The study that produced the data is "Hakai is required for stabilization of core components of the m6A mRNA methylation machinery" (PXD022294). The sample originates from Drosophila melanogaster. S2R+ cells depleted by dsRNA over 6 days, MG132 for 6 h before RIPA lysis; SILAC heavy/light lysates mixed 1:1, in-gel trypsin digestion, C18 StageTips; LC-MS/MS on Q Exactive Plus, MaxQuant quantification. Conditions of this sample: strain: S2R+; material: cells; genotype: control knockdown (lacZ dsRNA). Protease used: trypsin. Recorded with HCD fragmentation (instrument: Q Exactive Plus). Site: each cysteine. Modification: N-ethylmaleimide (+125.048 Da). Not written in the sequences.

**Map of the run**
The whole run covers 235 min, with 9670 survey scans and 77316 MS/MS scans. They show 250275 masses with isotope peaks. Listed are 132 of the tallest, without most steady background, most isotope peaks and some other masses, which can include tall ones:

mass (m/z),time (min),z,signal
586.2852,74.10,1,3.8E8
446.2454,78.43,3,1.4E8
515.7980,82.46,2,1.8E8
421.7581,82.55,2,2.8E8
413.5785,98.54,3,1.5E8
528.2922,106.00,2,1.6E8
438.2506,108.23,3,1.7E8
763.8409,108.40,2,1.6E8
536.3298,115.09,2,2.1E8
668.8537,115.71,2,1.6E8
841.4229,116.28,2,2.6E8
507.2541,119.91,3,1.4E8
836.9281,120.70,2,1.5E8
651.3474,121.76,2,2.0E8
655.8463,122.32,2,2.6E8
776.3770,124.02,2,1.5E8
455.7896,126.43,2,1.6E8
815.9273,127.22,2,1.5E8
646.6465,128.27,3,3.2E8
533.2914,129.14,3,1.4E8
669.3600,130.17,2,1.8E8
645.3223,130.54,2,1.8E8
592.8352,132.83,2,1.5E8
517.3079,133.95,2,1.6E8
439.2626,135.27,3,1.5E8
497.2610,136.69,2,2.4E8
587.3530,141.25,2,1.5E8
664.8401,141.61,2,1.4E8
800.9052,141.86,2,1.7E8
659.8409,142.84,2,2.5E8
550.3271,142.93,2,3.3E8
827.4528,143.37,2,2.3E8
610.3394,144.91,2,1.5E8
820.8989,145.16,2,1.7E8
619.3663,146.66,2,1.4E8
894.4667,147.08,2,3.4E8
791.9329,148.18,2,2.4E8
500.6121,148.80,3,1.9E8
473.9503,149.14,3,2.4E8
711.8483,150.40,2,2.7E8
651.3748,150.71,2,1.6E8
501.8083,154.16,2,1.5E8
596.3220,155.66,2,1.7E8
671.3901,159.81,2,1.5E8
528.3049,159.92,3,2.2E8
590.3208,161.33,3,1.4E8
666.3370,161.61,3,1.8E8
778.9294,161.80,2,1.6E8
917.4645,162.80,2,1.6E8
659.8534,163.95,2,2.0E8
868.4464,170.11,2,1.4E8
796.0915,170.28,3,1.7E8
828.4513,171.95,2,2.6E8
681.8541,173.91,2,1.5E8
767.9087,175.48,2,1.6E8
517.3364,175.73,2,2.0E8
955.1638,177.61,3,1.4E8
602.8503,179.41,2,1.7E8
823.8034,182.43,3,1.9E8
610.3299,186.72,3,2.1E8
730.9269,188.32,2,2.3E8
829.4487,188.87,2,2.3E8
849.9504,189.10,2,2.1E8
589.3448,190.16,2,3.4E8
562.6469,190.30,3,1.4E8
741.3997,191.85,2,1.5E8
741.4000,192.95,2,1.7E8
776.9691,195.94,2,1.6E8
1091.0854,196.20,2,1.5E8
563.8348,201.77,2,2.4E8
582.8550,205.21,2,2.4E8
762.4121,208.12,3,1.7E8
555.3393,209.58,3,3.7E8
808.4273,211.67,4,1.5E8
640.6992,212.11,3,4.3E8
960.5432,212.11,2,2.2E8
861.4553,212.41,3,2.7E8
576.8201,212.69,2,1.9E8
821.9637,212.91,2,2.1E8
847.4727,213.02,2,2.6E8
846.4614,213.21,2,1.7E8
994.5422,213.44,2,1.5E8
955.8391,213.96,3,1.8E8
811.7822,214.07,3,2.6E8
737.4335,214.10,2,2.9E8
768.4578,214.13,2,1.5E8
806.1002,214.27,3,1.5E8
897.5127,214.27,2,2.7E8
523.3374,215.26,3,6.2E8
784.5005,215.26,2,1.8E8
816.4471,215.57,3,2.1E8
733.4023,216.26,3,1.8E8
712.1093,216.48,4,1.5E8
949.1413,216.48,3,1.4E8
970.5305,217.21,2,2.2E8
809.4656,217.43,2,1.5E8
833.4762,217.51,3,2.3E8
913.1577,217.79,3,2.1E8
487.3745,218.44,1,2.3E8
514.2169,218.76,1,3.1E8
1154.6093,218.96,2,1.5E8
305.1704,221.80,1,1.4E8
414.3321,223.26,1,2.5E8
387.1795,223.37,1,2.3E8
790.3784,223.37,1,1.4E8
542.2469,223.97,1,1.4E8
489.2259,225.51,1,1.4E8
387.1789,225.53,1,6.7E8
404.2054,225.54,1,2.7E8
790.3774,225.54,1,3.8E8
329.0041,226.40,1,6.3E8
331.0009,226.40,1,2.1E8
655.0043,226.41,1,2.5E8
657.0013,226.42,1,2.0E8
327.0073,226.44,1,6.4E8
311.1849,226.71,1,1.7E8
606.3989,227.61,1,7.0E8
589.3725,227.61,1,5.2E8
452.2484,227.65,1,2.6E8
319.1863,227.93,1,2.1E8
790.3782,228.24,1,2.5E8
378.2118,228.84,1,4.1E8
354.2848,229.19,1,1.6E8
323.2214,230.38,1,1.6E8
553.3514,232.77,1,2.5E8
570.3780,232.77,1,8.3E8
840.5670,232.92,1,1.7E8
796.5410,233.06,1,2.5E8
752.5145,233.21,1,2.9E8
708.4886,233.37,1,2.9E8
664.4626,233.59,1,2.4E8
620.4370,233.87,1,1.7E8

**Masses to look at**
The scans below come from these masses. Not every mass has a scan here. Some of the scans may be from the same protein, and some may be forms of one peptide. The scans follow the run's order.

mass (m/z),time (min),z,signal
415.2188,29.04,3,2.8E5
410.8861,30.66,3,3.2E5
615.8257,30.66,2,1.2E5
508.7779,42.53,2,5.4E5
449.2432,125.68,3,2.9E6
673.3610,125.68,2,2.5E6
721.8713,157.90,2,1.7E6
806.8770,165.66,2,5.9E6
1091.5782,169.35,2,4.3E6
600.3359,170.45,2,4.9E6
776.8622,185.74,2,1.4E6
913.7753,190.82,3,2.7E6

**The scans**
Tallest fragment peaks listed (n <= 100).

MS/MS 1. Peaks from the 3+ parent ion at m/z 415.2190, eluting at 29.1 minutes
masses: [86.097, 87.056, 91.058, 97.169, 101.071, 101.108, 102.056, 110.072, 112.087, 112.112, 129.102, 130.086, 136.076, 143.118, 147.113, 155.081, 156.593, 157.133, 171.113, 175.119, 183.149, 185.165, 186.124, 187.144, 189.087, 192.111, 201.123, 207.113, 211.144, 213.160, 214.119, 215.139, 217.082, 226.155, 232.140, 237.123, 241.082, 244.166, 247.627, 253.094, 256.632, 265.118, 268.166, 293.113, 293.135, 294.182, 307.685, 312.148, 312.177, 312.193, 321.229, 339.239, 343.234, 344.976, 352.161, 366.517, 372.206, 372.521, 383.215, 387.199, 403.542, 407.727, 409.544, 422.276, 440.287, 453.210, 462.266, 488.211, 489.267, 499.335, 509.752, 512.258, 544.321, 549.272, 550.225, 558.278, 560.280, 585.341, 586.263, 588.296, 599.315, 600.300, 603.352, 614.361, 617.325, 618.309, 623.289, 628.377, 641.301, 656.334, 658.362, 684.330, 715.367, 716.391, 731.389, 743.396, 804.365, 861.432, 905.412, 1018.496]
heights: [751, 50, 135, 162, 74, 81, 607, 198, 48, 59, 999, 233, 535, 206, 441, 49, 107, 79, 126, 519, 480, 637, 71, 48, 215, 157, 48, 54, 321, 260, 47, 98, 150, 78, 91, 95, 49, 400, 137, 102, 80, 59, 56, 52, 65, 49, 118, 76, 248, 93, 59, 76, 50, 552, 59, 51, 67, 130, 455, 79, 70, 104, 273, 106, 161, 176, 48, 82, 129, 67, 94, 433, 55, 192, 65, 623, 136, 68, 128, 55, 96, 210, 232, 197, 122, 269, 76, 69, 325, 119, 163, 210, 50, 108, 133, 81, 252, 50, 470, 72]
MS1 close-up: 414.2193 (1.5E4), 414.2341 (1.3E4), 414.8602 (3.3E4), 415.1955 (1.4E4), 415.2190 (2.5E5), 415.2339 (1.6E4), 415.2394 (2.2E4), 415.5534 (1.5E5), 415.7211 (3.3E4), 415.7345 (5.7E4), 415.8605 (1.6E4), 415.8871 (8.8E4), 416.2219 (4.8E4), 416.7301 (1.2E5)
Fragment assignments: 86.097 is imm(L/I) | 558.278 is y9²⁺ | 102.056 is imm(E) | 136.076 is imm(Y) | 175.119 is y1 | 183.149 is internal PL-CO | 905.412 is y7 | 383.215 is y3 | 512.258 is y4 | 641.301 is y5 | 211.144 is internal PL | 409.544 is precursor-NH3³⁺ | 804.365 is y6 | 312.177 is y2 | 603.352 is b5 | 110.072 is imm(H) | 549.272 is y9-H2O²⁺ | 453.210 is y7²⁺ | 440.287 is b4 | 192.111 is y3²⁺ | 247.627 is y4-H2O²⁺ | 372.521 is y9³⁺ | 156.593 is y2²⁺ | 422.276 is b4-H2O | 215.139 is internal LT | 237.123 is internal TY-CO | 509.752 is y8²⁺ | 312.193 is internal PLT | 101.108 is a1 | 256.632 is y4²⁺ | 226.155 is b2 | 339.239 is b3 | 623.289 is y5-H2O | 312.148 is y5-H2O²⁺ | 1018.496 is y8 | 585.341 is b5-H2O | 321.229 is b3-H2O | 265.118 is internal TY | 293.113 is internal YE | 715.367 is b6-NH3 | 861.432 is b7 | 294.182 is internal PLT-H2O | 112.087 is imm(R-NH3) | 187.144 is internal LT-CO
What it could be:
* KPLTYEEAHR: confident
Source protein: Mediator of RNA polymerase II transcription subunit 12 (kto, Q9VW47)

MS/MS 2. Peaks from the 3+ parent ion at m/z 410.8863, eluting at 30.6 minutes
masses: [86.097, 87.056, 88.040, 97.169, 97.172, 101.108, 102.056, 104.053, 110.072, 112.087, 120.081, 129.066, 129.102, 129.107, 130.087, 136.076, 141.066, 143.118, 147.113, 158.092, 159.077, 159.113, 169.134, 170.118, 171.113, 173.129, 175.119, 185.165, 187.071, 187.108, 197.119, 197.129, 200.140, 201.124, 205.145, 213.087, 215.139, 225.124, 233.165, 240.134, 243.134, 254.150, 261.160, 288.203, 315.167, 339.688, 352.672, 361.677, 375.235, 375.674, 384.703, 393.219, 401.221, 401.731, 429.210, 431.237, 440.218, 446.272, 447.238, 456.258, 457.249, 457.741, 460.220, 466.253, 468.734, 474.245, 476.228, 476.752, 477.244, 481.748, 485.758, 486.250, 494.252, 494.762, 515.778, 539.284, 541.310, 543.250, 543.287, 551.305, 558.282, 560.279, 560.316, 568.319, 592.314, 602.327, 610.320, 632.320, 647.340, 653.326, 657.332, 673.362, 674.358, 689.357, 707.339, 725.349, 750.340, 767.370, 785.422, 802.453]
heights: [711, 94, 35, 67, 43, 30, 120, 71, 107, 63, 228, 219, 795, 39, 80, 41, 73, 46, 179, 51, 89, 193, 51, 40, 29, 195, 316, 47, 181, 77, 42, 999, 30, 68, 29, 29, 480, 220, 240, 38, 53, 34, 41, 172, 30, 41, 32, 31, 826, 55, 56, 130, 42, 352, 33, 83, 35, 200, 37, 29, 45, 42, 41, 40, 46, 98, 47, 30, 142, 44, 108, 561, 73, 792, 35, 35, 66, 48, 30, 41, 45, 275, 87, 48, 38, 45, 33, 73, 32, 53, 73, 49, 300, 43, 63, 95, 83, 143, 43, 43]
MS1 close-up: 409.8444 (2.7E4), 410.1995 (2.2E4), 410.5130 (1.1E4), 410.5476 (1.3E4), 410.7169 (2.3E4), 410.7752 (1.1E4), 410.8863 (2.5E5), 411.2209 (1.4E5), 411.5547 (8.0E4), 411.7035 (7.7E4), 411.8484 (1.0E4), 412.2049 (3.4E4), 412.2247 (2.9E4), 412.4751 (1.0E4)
Fragment assignments: 375.235 is y3 | 494.762 is y9²⁺ | 86.097 is imm(L/I) | 486.250 is y9-NH3²⁺ | 215.139 is a2 | 401.731 is y7²⁺ | 175.119 is y1 | 674.358 is y6 | 225.124 is b2-H2O | 446.272 is y4 | 173.129 is internal SI-CO | 187.071 is internal GE | 288.203 is y2 | 767.370 is b7-H2O | 393.219 is y7-NH3²⁺ | 102.056 is a1 | 485.758 is y9-H2O²⁺ | 87.056 is imm(N) | 159.077 is internal AS | 560.316 is y5 | 141.066 is internal AS-H2O | 657.332 is y6-NH3 | 201.124 is internal SI | 112.087 is imm(R-NH3) | 243.134 is b2 | 653.326 is b6-H2O | 158.092 is y1-NH3 | 143.118 is internal IG-CO | 457.249 is y8-H2O²⁺ | 785.422 is y7-NH3 | 802.453 is y7 | 457.741 is y8-NH3²⁺ | 551.305 is y10²⁺ | 466.253 is y8²⁺ | 539.284 is b5-H2O | 429.210 is internal GEKN | 315.167 is internal GEK | 101.108 is imm(K) | 543.287 is y5-NH3 | 171.113 is internal IG
What it could be:
* EIGEKNNASIR: confident
Source protein: Mediator of RNA polymerase II transcription subunit 12 (kto, Q9VW47)

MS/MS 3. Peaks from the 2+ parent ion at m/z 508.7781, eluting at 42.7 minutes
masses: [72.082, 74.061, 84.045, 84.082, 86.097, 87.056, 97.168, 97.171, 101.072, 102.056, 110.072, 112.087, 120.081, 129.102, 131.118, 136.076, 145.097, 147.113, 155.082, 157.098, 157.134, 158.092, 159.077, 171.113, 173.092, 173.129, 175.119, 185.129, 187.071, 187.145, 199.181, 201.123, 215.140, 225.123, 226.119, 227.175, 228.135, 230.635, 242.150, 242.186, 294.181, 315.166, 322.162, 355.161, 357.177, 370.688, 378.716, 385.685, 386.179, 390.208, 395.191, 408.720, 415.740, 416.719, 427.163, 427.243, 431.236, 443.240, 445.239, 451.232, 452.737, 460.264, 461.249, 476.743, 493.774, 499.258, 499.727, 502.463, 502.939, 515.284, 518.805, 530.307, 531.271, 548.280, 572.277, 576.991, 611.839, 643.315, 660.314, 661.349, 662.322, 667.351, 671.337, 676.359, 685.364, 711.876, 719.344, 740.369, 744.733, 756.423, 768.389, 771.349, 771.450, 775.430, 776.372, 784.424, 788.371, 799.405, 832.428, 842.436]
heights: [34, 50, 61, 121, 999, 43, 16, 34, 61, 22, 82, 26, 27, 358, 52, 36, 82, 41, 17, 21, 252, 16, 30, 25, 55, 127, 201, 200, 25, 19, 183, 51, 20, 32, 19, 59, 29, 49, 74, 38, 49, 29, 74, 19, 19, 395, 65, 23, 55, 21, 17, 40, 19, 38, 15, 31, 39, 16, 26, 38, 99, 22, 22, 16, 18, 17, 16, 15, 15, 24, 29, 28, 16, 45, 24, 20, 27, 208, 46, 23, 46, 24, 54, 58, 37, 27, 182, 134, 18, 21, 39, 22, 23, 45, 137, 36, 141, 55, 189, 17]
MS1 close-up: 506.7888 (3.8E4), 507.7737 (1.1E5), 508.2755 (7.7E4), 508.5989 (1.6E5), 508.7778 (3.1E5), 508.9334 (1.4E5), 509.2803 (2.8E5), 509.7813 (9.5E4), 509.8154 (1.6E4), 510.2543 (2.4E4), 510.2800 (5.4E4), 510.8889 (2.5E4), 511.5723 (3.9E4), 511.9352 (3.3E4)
Fragment assignments: 86.097 is imm(L/I) | 157.134 is a2 | 175.119 is y1 | 185.129 is b2 | 832.428 is y8 | 719.344 is y7 | 101.072 is imm(Q) | 84.045 is imm(Q-NH3) | 662.322 is y6 | 548.280 is y5 | 87.056 is imm(N) | 416.719 is y8²⁺ | 112.087 is imm(R-NH3) | 461.249 is y4 | 390.208 is y3 | 842.436 is b9 | 443.240 is y4-H2O | 158.092 is y1-NH3
What it could be:
* AILGNSASQR: confident
Source protein: Tapas, isoform B (tapas, Q0E910)

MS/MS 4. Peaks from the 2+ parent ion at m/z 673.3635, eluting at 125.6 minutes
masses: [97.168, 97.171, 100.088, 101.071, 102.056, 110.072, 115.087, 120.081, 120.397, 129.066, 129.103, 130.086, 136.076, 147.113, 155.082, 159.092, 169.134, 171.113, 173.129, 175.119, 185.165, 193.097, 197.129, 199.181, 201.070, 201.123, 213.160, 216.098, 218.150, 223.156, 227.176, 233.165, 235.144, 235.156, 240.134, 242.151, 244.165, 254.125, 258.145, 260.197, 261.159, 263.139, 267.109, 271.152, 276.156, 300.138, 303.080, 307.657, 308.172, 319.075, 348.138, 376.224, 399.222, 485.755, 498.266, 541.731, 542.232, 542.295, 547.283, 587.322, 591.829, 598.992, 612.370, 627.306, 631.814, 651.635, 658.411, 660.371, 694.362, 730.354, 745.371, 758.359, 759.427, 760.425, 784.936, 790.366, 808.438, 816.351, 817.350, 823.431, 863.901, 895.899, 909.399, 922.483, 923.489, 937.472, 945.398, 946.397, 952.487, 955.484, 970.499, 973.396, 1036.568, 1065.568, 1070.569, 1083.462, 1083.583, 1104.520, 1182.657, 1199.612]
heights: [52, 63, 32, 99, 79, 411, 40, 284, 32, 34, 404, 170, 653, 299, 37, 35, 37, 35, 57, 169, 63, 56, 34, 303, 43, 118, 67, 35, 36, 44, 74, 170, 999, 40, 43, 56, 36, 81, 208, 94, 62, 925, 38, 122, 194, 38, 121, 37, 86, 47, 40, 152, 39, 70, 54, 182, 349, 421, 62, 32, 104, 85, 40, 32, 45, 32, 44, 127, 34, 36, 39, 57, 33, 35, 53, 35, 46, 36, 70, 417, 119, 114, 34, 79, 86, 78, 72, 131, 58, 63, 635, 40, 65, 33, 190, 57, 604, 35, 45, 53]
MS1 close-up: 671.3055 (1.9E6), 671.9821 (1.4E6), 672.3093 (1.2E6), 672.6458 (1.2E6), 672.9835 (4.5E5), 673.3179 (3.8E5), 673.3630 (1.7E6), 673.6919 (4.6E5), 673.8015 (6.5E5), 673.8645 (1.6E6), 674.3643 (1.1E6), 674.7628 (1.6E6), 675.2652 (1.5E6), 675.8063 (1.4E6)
Fragment assignments: 235.144 is a2 | 263.139 is b2 | 136.076 is imm(Y) | 970.499 is y7 | 1083.583 is y8 | 542.295 is y8²⁺ | 823.431 is y6 | 129.103 is y1-H2O | 147.113 is y1 | 120.081 is imm(F) | 258.145 is y2-H2O | 276.156 is y2 | 1070.569 is b8 | 130.086 is y1-NH3 | 233.165 is internal IF-CO | 376.224 is b3 | 660.371 is y5 | 591.829 is y9²⁺ | 102.056 is imm(E) | 485.755 is y7²⁺ | 213.160 is internal VI | 185.165 is internal VI-CO | 261.159 is internal IF | 547.283 is y4 | 952.487 is y7-H2O | 1199.612 is b9 | 1182.657 is y9 | 1065.568 is y8-H2O
What it could be:
* YVIFYIRDEK: confident
Source protein: Cofilin/actin-depolymerizing factor homolog (tsr, P45594)

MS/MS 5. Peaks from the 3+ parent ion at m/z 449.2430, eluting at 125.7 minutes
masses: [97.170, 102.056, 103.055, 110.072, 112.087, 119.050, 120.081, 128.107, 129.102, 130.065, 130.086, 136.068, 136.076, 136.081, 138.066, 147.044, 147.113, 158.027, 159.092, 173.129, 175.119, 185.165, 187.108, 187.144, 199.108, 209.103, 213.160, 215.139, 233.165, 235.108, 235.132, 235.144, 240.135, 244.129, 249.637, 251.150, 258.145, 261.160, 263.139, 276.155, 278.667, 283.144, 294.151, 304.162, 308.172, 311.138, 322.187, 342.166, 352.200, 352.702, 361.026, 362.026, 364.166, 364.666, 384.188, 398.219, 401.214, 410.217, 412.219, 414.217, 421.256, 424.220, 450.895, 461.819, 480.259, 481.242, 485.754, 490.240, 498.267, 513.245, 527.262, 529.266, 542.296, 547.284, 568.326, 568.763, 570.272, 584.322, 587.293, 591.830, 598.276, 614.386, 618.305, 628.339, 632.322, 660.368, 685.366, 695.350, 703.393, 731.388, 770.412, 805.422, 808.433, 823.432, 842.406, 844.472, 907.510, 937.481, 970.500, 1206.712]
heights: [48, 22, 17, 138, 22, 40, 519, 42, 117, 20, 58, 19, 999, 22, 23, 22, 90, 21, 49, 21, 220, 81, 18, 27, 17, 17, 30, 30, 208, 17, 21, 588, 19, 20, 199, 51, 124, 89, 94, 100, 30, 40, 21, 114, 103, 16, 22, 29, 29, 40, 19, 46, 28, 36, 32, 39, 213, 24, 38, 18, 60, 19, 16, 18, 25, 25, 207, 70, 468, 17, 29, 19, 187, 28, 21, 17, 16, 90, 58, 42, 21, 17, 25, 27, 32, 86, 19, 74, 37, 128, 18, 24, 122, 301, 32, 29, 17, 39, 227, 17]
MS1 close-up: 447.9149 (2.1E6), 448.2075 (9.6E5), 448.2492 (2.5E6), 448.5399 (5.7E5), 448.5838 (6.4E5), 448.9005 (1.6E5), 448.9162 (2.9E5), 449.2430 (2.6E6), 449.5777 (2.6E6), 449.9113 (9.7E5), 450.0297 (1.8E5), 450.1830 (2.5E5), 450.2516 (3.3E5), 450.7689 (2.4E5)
The same neutral mass as scan 4, in a different charge state and at about the same time. Shared peaks include scan 4's y2, y4, y5, y6, y7, y7²⁺, y8²⁺ and y9²⁺.
Fragment assignments: 136.076 is imm(Y) | 235.144 is a2 | 120.081 is imm(F) | 823.432 is y6 | 970.500 is y7 | 233.165 is internal IF-CO | 485.754 is y7²⁺ | 542.296 is y8²⁺ | 258.145 is y2-H2O | 129.102 is y1-H2O | 276.155 is y2 | 263.139 is b2 | 147.113 is y1 | 261.160 is internal IF | 660.368 is y5 | 185.165 is internal VI-CO | 130.086 is y1-NH3 | 591.830 is y9²⁺ | 283.144 is internal FY-CO | 412.219 is y6²⁺ | 213.160 is internal VI | 547.284 is y4 | 805.422 is y6-H2O | 112.087 is imm(R-NH3) | 102.056 is imm(E) | 424.220 is internal IFY | 311.138 is internal FY
What it could be:
* YVIFYIRDEK: confident
Source protein: Cofilin/actin-depolymerizing factor homolog (tsr, P45594)
Further peaks fit a co-eluting peptide: VAHIYFLPPER/3 at m/z 447.92, with 175.119 is y1 | 304.162 is y2 | 308.172 is b3 | 401.214 is y3 | 421.256 is b4 | 498.267 is y4 | 584.322 is b5 | 731.388 is b6 | 844.472 is b7

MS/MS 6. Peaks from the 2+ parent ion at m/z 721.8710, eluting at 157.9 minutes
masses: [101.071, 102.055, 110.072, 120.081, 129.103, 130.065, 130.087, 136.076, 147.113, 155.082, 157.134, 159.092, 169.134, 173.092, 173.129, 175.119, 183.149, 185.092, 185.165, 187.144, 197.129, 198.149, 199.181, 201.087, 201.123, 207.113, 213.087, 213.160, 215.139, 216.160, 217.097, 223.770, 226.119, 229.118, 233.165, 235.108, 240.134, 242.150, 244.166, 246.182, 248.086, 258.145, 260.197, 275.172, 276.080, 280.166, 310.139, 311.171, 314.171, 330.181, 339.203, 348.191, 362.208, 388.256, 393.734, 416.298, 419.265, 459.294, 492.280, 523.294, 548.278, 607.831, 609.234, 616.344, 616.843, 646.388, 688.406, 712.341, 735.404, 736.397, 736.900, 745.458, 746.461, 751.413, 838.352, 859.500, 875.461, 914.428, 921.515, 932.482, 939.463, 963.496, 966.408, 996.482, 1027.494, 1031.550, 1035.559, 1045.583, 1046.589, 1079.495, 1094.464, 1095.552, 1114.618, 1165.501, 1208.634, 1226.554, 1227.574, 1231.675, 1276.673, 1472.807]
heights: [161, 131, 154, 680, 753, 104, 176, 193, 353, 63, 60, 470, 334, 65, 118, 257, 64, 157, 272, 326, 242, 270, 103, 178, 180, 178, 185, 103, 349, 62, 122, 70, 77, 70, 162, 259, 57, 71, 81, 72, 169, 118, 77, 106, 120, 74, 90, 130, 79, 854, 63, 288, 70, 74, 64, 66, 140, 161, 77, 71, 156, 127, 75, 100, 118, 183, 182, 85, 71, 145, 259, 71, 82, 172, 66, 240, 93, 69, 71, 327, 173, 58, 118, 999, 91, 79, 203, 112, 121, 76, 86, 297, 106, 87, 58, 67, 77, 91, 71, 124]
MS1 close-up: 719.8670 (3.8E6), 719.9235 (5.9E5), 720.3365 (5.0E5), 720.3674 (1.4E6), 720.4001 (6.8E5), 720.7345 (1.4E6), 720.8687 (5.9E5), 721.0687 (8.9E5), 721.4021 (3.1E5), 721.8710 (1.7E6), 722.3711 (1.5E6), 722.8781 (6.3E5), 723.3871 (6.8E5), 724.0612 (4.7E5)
Fragment assignments: 996.482 is y9 | 330.181 is b3-H2O | 129.103 is y1-H2O | 120.081 is imm(F) | 147.113 is y1 | 932.482 is y9-CH4SO | 1095.552 is y10 | 348.191 is b3 | 235.108 is b2 | 207.113 is a2 | 130.087 is y1-NH3 | 939.463 is y8 | 101.071 is imm(Q) | 459.294 is y4 | 548.278 is y10²⁺ | 102.055 is imm(E) | 217.097 is b2-H2O | 258.145 is y2-NH3 | 275.172 is y2 | 875.461 is y8-CH4SO | 1231.675 is y12-CH4SO | 1031.550 is y10-CH4SO | 314.171 is internal EAI | 388.256 is y3 | 735.404 is y6 | 1208.634 is y11
What it could be:
* FSLVGGM(+15.99)FEAIQK: confident
Source protein: Mediator of RNA polymerase II transcription subunit 12 (kto, Q9VW47)
Further peaks fit a co-eluting peptide: KLSYPVPVTEWNVTELRK/3 at m/z 720.40, with 416.298 is y3 | 492.280 is b4 | 646.388 is y5 | 688.406 is b6 | 745.458 is y6 | 859.500 is y7 | 1045.583 is y8 | 1114.618 is b10

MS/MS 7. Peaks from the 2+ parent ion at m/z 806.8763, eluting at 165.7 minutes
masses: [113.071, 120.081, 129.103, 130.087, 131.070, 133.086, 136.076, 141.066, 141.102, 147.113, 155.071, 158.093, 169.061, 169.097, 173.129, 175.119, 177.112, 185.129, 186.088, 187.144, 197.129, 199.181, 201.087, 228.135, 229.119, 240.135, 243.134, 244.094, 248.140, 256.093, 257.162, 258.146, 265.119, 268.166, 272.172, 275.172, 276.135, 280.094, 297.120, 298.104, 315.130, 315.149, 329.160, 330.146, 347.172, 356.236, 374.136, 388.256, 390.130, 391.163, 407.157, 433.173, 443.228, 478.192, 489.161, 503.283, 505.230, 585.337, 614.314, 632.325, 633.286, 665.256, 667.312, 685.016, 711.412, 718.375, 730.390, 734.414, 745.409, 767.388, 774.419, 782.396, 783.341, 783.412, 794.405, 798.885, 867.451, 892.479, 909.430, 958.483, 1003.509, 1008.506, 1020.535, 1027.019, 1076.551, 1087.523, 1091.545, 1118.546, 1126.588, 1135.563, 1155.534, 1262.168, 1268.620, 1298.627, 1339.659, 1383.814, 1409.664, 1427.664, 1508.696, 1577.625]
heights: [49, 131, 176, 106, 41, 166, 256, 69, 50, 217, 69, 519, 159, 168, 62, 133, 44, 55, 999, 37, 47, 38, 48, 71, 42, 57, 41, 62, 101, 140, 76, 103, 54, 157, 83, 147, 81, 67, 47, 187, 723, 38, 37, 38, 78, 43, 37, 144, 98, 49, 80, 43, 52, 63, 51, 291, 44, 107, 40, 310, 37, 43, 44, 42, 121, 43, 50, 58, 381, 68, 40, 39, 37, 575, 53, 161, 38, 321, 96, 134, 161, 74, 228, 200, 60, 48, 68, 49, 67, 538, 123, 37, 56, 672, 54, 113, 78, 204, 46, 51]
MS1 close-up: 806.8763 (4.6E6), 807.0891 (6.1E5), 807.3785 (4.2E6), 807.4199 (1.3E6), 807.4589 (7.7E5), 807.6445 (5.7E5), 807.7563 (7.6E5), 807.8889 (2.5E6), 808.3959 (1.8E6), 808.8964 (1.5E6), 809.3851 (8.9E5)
Fragment assignments: 186.088 is b2 | 315.130 is b3 | 1298.627 is y10 | 1135.563 is y9 | 158.093 is a2 | 745.409 is y6 | 892.479 is y7 | 632.325 is y5 | 503.283 is y4 | 136.076 is imm(Y) | 1020.535 is y8 | 147.113 is y1 | 1427.664 is y11 | 298.104 is b3-NH3 | 129.103 is y1-H2O | 1003.509 is y8-NH3 | 169.061 is b2-NH3 | 275.172 is y2 | 388.256 is y3 | 120.081 is imm(F) | 130.087 is y1-NH3 | 258.146 is y2-NH3 | 248.140 is internal QF-CO | 276.135 is internal QF | 407.157 is internal YDQ | 1409.664 is y11-H2O | 257.162 is y2-H2O | 478.192 is b4 | 244.094 is internal DQ | 1118.546 is y9-NH3 | 391.163 is internal DQF | 201.087 is internal AE | 297.120 is b3-H2O | 505.230 is internal FLED | 229.119 is internal DI | 243.134 is internal LE | 614.314 is y5-H2O
What it could be:
* NAEYDQFLEDIQK: confident
Source protein: Cofilin/actin-depolymerizing factor homolog (tsr, P45594)

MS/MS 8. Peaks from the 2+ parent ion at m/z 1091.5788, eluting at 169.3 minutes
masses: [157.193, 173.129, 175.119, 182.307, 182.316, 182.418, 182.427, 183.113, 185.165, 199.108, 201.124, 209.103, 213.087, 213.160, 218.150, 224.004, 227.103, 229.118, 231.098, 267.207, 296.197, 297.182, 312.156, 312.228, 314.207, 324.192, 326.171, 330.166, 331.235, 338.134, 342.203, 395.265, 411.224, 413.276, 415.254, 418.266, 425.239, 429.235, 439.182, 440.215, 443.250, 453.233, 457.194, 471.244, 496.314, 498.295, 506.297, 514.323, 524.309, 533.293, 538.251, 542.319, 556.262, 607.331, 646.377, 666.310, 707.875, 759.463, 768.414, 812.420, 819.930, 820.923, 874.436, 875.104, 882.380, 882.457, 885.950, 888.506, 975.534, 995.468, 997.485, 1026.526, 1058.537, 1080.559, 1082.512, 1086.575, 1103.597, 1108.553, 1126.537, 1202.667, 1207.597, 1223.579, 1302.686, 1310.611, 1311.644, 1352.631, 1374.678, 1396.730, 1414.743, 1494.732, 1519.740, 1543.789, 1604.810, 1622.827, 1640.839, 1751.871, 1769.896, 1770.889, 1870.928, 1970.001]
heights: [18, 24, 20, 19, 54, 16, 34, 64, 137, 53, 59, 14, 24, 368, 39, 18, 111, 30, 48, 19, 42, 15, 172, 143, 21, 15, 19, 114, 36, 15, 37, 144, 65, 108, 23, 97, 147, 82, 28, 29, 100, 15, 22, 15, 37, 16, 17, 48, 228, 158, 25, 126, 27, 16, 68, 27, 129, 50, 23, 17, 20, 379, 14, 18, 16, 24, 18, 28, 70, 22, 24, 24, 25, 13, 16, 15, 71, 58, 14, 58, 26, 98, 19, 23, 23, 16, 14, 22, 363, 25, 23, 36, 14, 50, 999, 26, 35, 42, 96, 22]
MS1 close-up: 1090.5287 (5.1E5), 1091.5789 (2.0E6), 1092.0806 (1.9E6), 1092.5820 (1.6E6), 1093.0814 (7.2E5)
Fragment assignments: no assignments
What it could be: no reliable match

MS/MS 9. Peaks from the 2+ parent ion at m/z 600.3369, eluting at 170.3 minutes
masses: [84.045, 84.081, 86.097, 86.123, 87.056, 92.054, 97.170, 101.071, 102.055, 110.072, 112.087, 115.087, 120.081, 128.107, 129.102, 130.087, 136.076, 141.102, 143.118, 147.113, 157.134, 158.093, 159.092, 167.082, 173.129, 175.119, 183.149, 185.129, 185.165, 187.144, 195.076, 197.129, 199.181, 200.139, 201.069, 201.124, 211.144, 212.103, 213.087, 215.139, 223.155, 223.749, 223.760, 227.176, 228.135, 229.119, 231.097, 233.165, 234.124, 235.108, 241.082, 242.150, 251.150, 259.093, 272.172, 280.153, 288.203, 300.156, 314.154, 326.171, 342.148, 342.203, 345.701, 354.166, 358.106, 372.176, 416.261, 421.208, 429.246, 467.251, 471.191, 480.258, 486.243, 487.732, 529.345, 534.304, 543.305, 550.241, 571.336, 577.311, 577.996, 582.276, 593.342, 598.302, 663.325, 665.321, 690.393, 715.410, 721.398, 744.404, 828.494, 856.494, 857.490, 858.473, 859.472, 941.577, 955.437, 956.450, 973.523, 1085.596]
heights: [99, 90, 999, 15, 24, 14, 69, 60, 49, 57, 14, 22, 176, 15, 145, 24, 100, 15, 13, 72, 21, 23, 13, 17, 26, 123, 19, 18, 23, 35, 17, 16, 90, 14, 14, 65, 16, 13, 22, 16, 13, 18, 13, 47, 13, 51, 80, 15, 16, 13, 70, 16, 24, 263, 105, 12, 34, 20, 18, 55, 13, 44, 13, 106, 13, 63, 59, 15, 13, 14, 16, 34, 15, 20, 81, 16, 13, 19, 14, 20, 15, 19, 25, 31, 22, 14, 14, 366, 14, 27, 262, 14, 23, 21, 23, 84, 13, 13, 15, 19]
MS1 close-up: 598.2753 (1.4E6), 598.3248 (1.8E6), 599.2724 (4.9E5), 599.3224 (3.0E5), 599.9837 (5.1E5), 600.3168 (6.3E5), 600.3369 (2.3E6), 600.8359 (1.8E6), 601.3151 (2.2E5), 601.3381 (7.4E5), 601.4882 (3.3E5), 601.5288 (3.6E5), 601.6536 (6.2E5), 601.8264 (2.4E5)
Fragment assignments: 86.097 is imm(L/I) | 715.410 is y6 | 259.093 is b2 | 828.494 is y7 | 175.119 is y1 | 354.166 is b3-H2O | 84.045 is imm(E-H2O) | 199.181 is internal IL-CO | 941.577 is y8 | 529.345 is y4 | 231.097 is a2 | 241.082 is b2-H2O | 201.124 is internal LD-CO | 372.176 is b3 | 101.071 is imm(Q) | 416.261 is y3 | 229.119 is internal LD | 102.055 is a1 | 227.176 is internal IL | 342.203 is internal ILD | 288.203 is y2 | 158.093 is y1-NH3 | 157.134 is internal AL-CO | 300.156 is internal LDA | 582.276 is b5-H2O | 185.129 is internal AL | 242.150 is internal LQ | 112.087 is imm(R-NH3) | 467.251 is b4-H2O
What it could be:
* EEILDALQLR: confident
Source protein: Mediator of RNA polymerase II transcription subunit 12 (kto, Q9VW47)

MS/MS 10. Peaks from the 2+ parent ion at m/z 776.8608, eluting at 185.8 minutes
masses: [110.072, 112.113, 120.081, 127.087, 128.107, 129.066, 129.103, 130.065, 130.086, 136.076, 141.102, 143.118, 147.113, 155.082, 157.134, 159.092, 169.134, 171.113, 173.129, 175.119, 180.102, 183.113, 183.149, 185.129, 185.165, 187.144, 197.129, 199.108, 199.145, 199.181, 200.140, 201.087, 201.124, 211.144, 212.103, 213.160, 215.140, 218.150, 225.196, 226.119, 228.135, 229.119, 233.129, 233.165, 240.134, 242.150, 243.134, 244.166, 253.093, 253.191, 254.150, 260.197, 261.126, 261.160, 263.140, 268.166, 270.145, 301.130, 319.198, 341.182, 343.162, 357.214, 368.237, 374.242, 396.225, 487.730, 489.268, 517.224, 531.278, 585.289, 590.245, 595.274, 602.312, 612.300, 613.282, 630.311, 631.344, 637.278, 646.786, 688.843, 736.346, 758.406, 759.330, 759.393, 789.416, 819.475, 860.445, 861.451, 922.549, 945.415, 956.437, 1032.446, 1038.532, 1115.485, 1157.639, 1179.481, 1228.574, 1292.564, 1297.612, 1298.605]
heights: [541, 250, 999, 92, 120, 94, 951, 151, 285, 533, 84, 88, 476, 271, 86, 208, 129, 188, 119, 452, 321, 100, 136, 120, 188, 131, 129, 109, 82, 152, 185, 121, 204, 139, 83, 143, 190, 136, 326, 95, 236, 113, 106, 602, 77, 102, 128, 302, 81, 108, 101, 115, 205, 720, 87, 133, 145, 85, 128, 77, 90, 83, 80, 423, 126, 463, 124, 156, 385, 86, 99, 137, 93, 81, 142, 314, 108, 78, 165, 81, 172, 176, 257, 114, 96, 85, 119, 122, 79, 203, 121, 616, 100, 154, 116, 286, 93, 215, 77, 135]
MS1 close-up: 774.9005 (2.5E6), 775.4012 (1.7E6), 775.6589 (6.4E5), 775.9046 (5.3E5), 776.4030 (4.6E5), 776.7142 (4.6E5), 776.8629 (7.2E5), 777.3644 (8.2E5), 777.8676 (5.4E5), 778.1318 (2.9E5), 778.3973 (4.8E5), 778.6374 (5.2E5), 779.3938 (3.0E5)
Fragment assignments: 120.081 is imm(F) | 129.103 is y1-H2O | 261.160 is b2 | 1032.446 is y8 | 233.165 is a2 | 147.113 is y1 | 374.242 is b3 | 531.278 is y5 | 1179.481 is y9 | 130.086 is y1-NH3 | 759.330 is y6 | 1292.564 is y10 | 159.092 is imm(W) | 201.124 is y2-NH3 | 945.415 is y7 | 200.140 is y2-H2O | 646.786 is y10²⁺ | 1115.485 is y9-CH4SO | 218.150 is y2 | 319.198 is y3 | 590.245 is y9²⁺ | 1228.574 is y10-CH4SO
What it could be:
* LFLM(+15.99)SWCPDTAK: confident
Source protein: Cofilin/actin-depolymerizing factor homolog (tsr, P45594)

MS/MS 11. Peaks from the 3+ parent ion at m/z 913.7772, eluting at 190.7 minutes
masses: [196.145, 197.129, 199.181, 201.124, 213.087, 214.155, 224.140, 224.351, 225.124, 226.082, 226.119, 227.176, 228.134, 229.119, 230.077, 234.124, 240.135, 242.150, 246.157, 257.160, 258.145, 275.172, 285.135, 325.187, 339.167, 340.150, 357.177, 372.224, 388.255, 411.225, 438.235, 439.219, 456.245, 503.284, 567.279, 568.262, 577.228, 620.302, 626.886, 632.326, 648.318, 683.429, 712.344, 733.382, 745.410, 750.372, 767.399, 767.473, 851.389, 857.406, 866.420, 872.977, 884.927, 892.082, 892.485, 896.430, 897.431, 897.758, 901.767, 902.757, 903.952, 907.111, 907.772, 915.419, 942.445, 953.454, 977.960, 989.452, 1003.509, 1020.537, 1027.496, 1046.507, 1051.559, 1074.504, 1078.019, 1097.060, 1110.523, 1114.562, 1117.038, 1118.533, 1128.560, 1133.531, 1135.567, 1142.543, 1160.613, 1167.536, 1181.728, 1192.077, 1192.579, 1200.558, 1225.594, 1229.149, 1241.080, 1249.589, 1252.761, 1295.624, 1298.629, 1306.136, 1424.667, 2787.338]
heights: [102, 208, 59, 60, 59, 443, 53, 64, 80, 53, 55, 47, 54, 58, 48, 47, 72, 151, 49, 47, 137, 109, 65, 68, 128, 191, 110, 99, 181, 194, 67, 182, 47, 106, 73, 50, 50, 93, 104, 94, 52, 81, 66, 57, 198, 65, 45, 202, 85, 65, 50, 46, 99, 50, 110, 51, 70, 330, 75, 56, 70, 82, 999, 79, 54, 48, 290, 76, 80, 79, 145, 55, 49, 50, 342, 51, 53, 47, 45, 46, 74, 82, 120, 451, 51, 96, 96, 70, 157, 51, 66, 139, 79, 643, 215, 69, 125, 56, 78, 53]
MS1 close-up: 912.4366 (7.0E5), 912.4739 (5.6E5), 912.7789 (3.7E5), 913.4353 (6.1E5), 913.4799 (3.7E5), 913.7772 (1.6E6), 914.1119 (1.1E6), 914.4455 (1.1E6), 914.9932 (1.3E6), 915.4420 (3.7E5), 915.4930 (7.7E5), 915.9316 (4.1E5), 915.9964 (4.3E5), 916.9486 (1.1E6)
Against scan 7, the neutral mass is about 1126.57 Da heavier. Shared peaks include that scan's y3, y4, y5, y6, y7, y8, y9 and y10.
Fragment assignments: 907.772 is precursor-H2O³⁺ | 1249.589 is y21²⁺ | 1142.543 is y19²⁺ | 214.155 is a2 | 1078.019 is y18²⁺ | 977.960 is y16²⁺ | 745.410 is y6 | 340.150 is b3-NH3 | 439.219 is b4-NH3 | 388.255 is y3 | 1192.579 is y20²⁺ M+1 | 242.150 is b2 | 1027.496 is y17²⁺ | 258.145 is y2-NH3 | 339.167 is b3-H2O | 1298.629 is y10 | 1135.567 is y9 | 892.485 is y7 | 357.177 is b3 | 275.172 is y2 | 503.284 is y4 | 884.927 is y14²⁺ | 1167.536 is b20-H2O²⁺ | 632.326 is y5 | 851.389 is b15-H2O²⁺ | 1133.531 is y19-H2O²⁺ | 225.124 is b2-NH3 | 1003.509 is y8-NH3 | 915.419 is b16-H2O²⁺ | 1020.537 is y8 | 1241.080 is y21-NH3²⁺ | 1424.667 is b13-NH3 | 989.452 is b17-NH3²⁺ | 567.279 is b5-H2O | 1192.077 is y20²⁺ | 1295.624 is b12-NH3 | 438.235 is b4-H2O | 712.344 is b13-H2O²⁺ | 201.124 is internal TV | 229.119 is internal ID | 1306.136 is y22²⁺ | 942.445 is y15²⁺ | 224.140 is b2-H2O | 648.318 is b12-NH3²⁺ | 568.262 is b5-NH3 | 953.454 is b9-H2O | 257.160 is y2-H2O | 456.245 is b4 | 1118.533 is y9-NH3 | 767.399 is b7-H2O
What it could be:
* QIDVETVADRNAEYDQFLEDIQK: confident
Source protein: Cofilin/actin-depolymerizing factor homolog (tsr, P45594)

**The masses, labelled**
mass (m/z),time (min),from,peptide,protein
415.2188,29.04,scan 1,KPLTYEEAHR,kto
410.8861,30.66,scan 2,EIGEKNNASIR,kto
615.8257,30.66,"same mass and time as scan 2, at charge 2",EIGEKNNASIR,kto
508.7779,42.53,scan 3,AILGNSASQR,tapas
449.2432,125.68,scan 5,YVIFYIRDEK,tsr
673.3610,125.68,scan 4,YVIFYIRDEK,tsr
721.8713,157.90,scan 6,FSLVGGM(+15.99)FEAIQK,kto
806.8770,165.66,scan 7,NAEYDQFLEDIQK,tsr
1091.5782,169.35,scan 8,unassigned,-
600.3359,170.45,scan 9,EEILDALQLR,kto
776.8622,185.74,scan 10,LFLM(+15.99)SWCPDTAK,tsr
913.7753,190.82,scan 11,QIDVETVADRNAEYDQFLEDIQK,tsr

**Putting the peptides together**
- Scans 1, 2, 6 and 9: 4 peptides of Mediator of RNA polymerase II transcription subunit 12 (kto, Q9VW47). These scans cover residues 1679-1701, 1764-1774 and 1848-1857 of its 2531 residues.
- Scans 4, 5, 7, 10 and 11: 4 peptides of Cofilin/actin-depolymerizing factor homolog (tsr, P45594). These scans cover residues 26-58 and 89-100 of its 148 residues.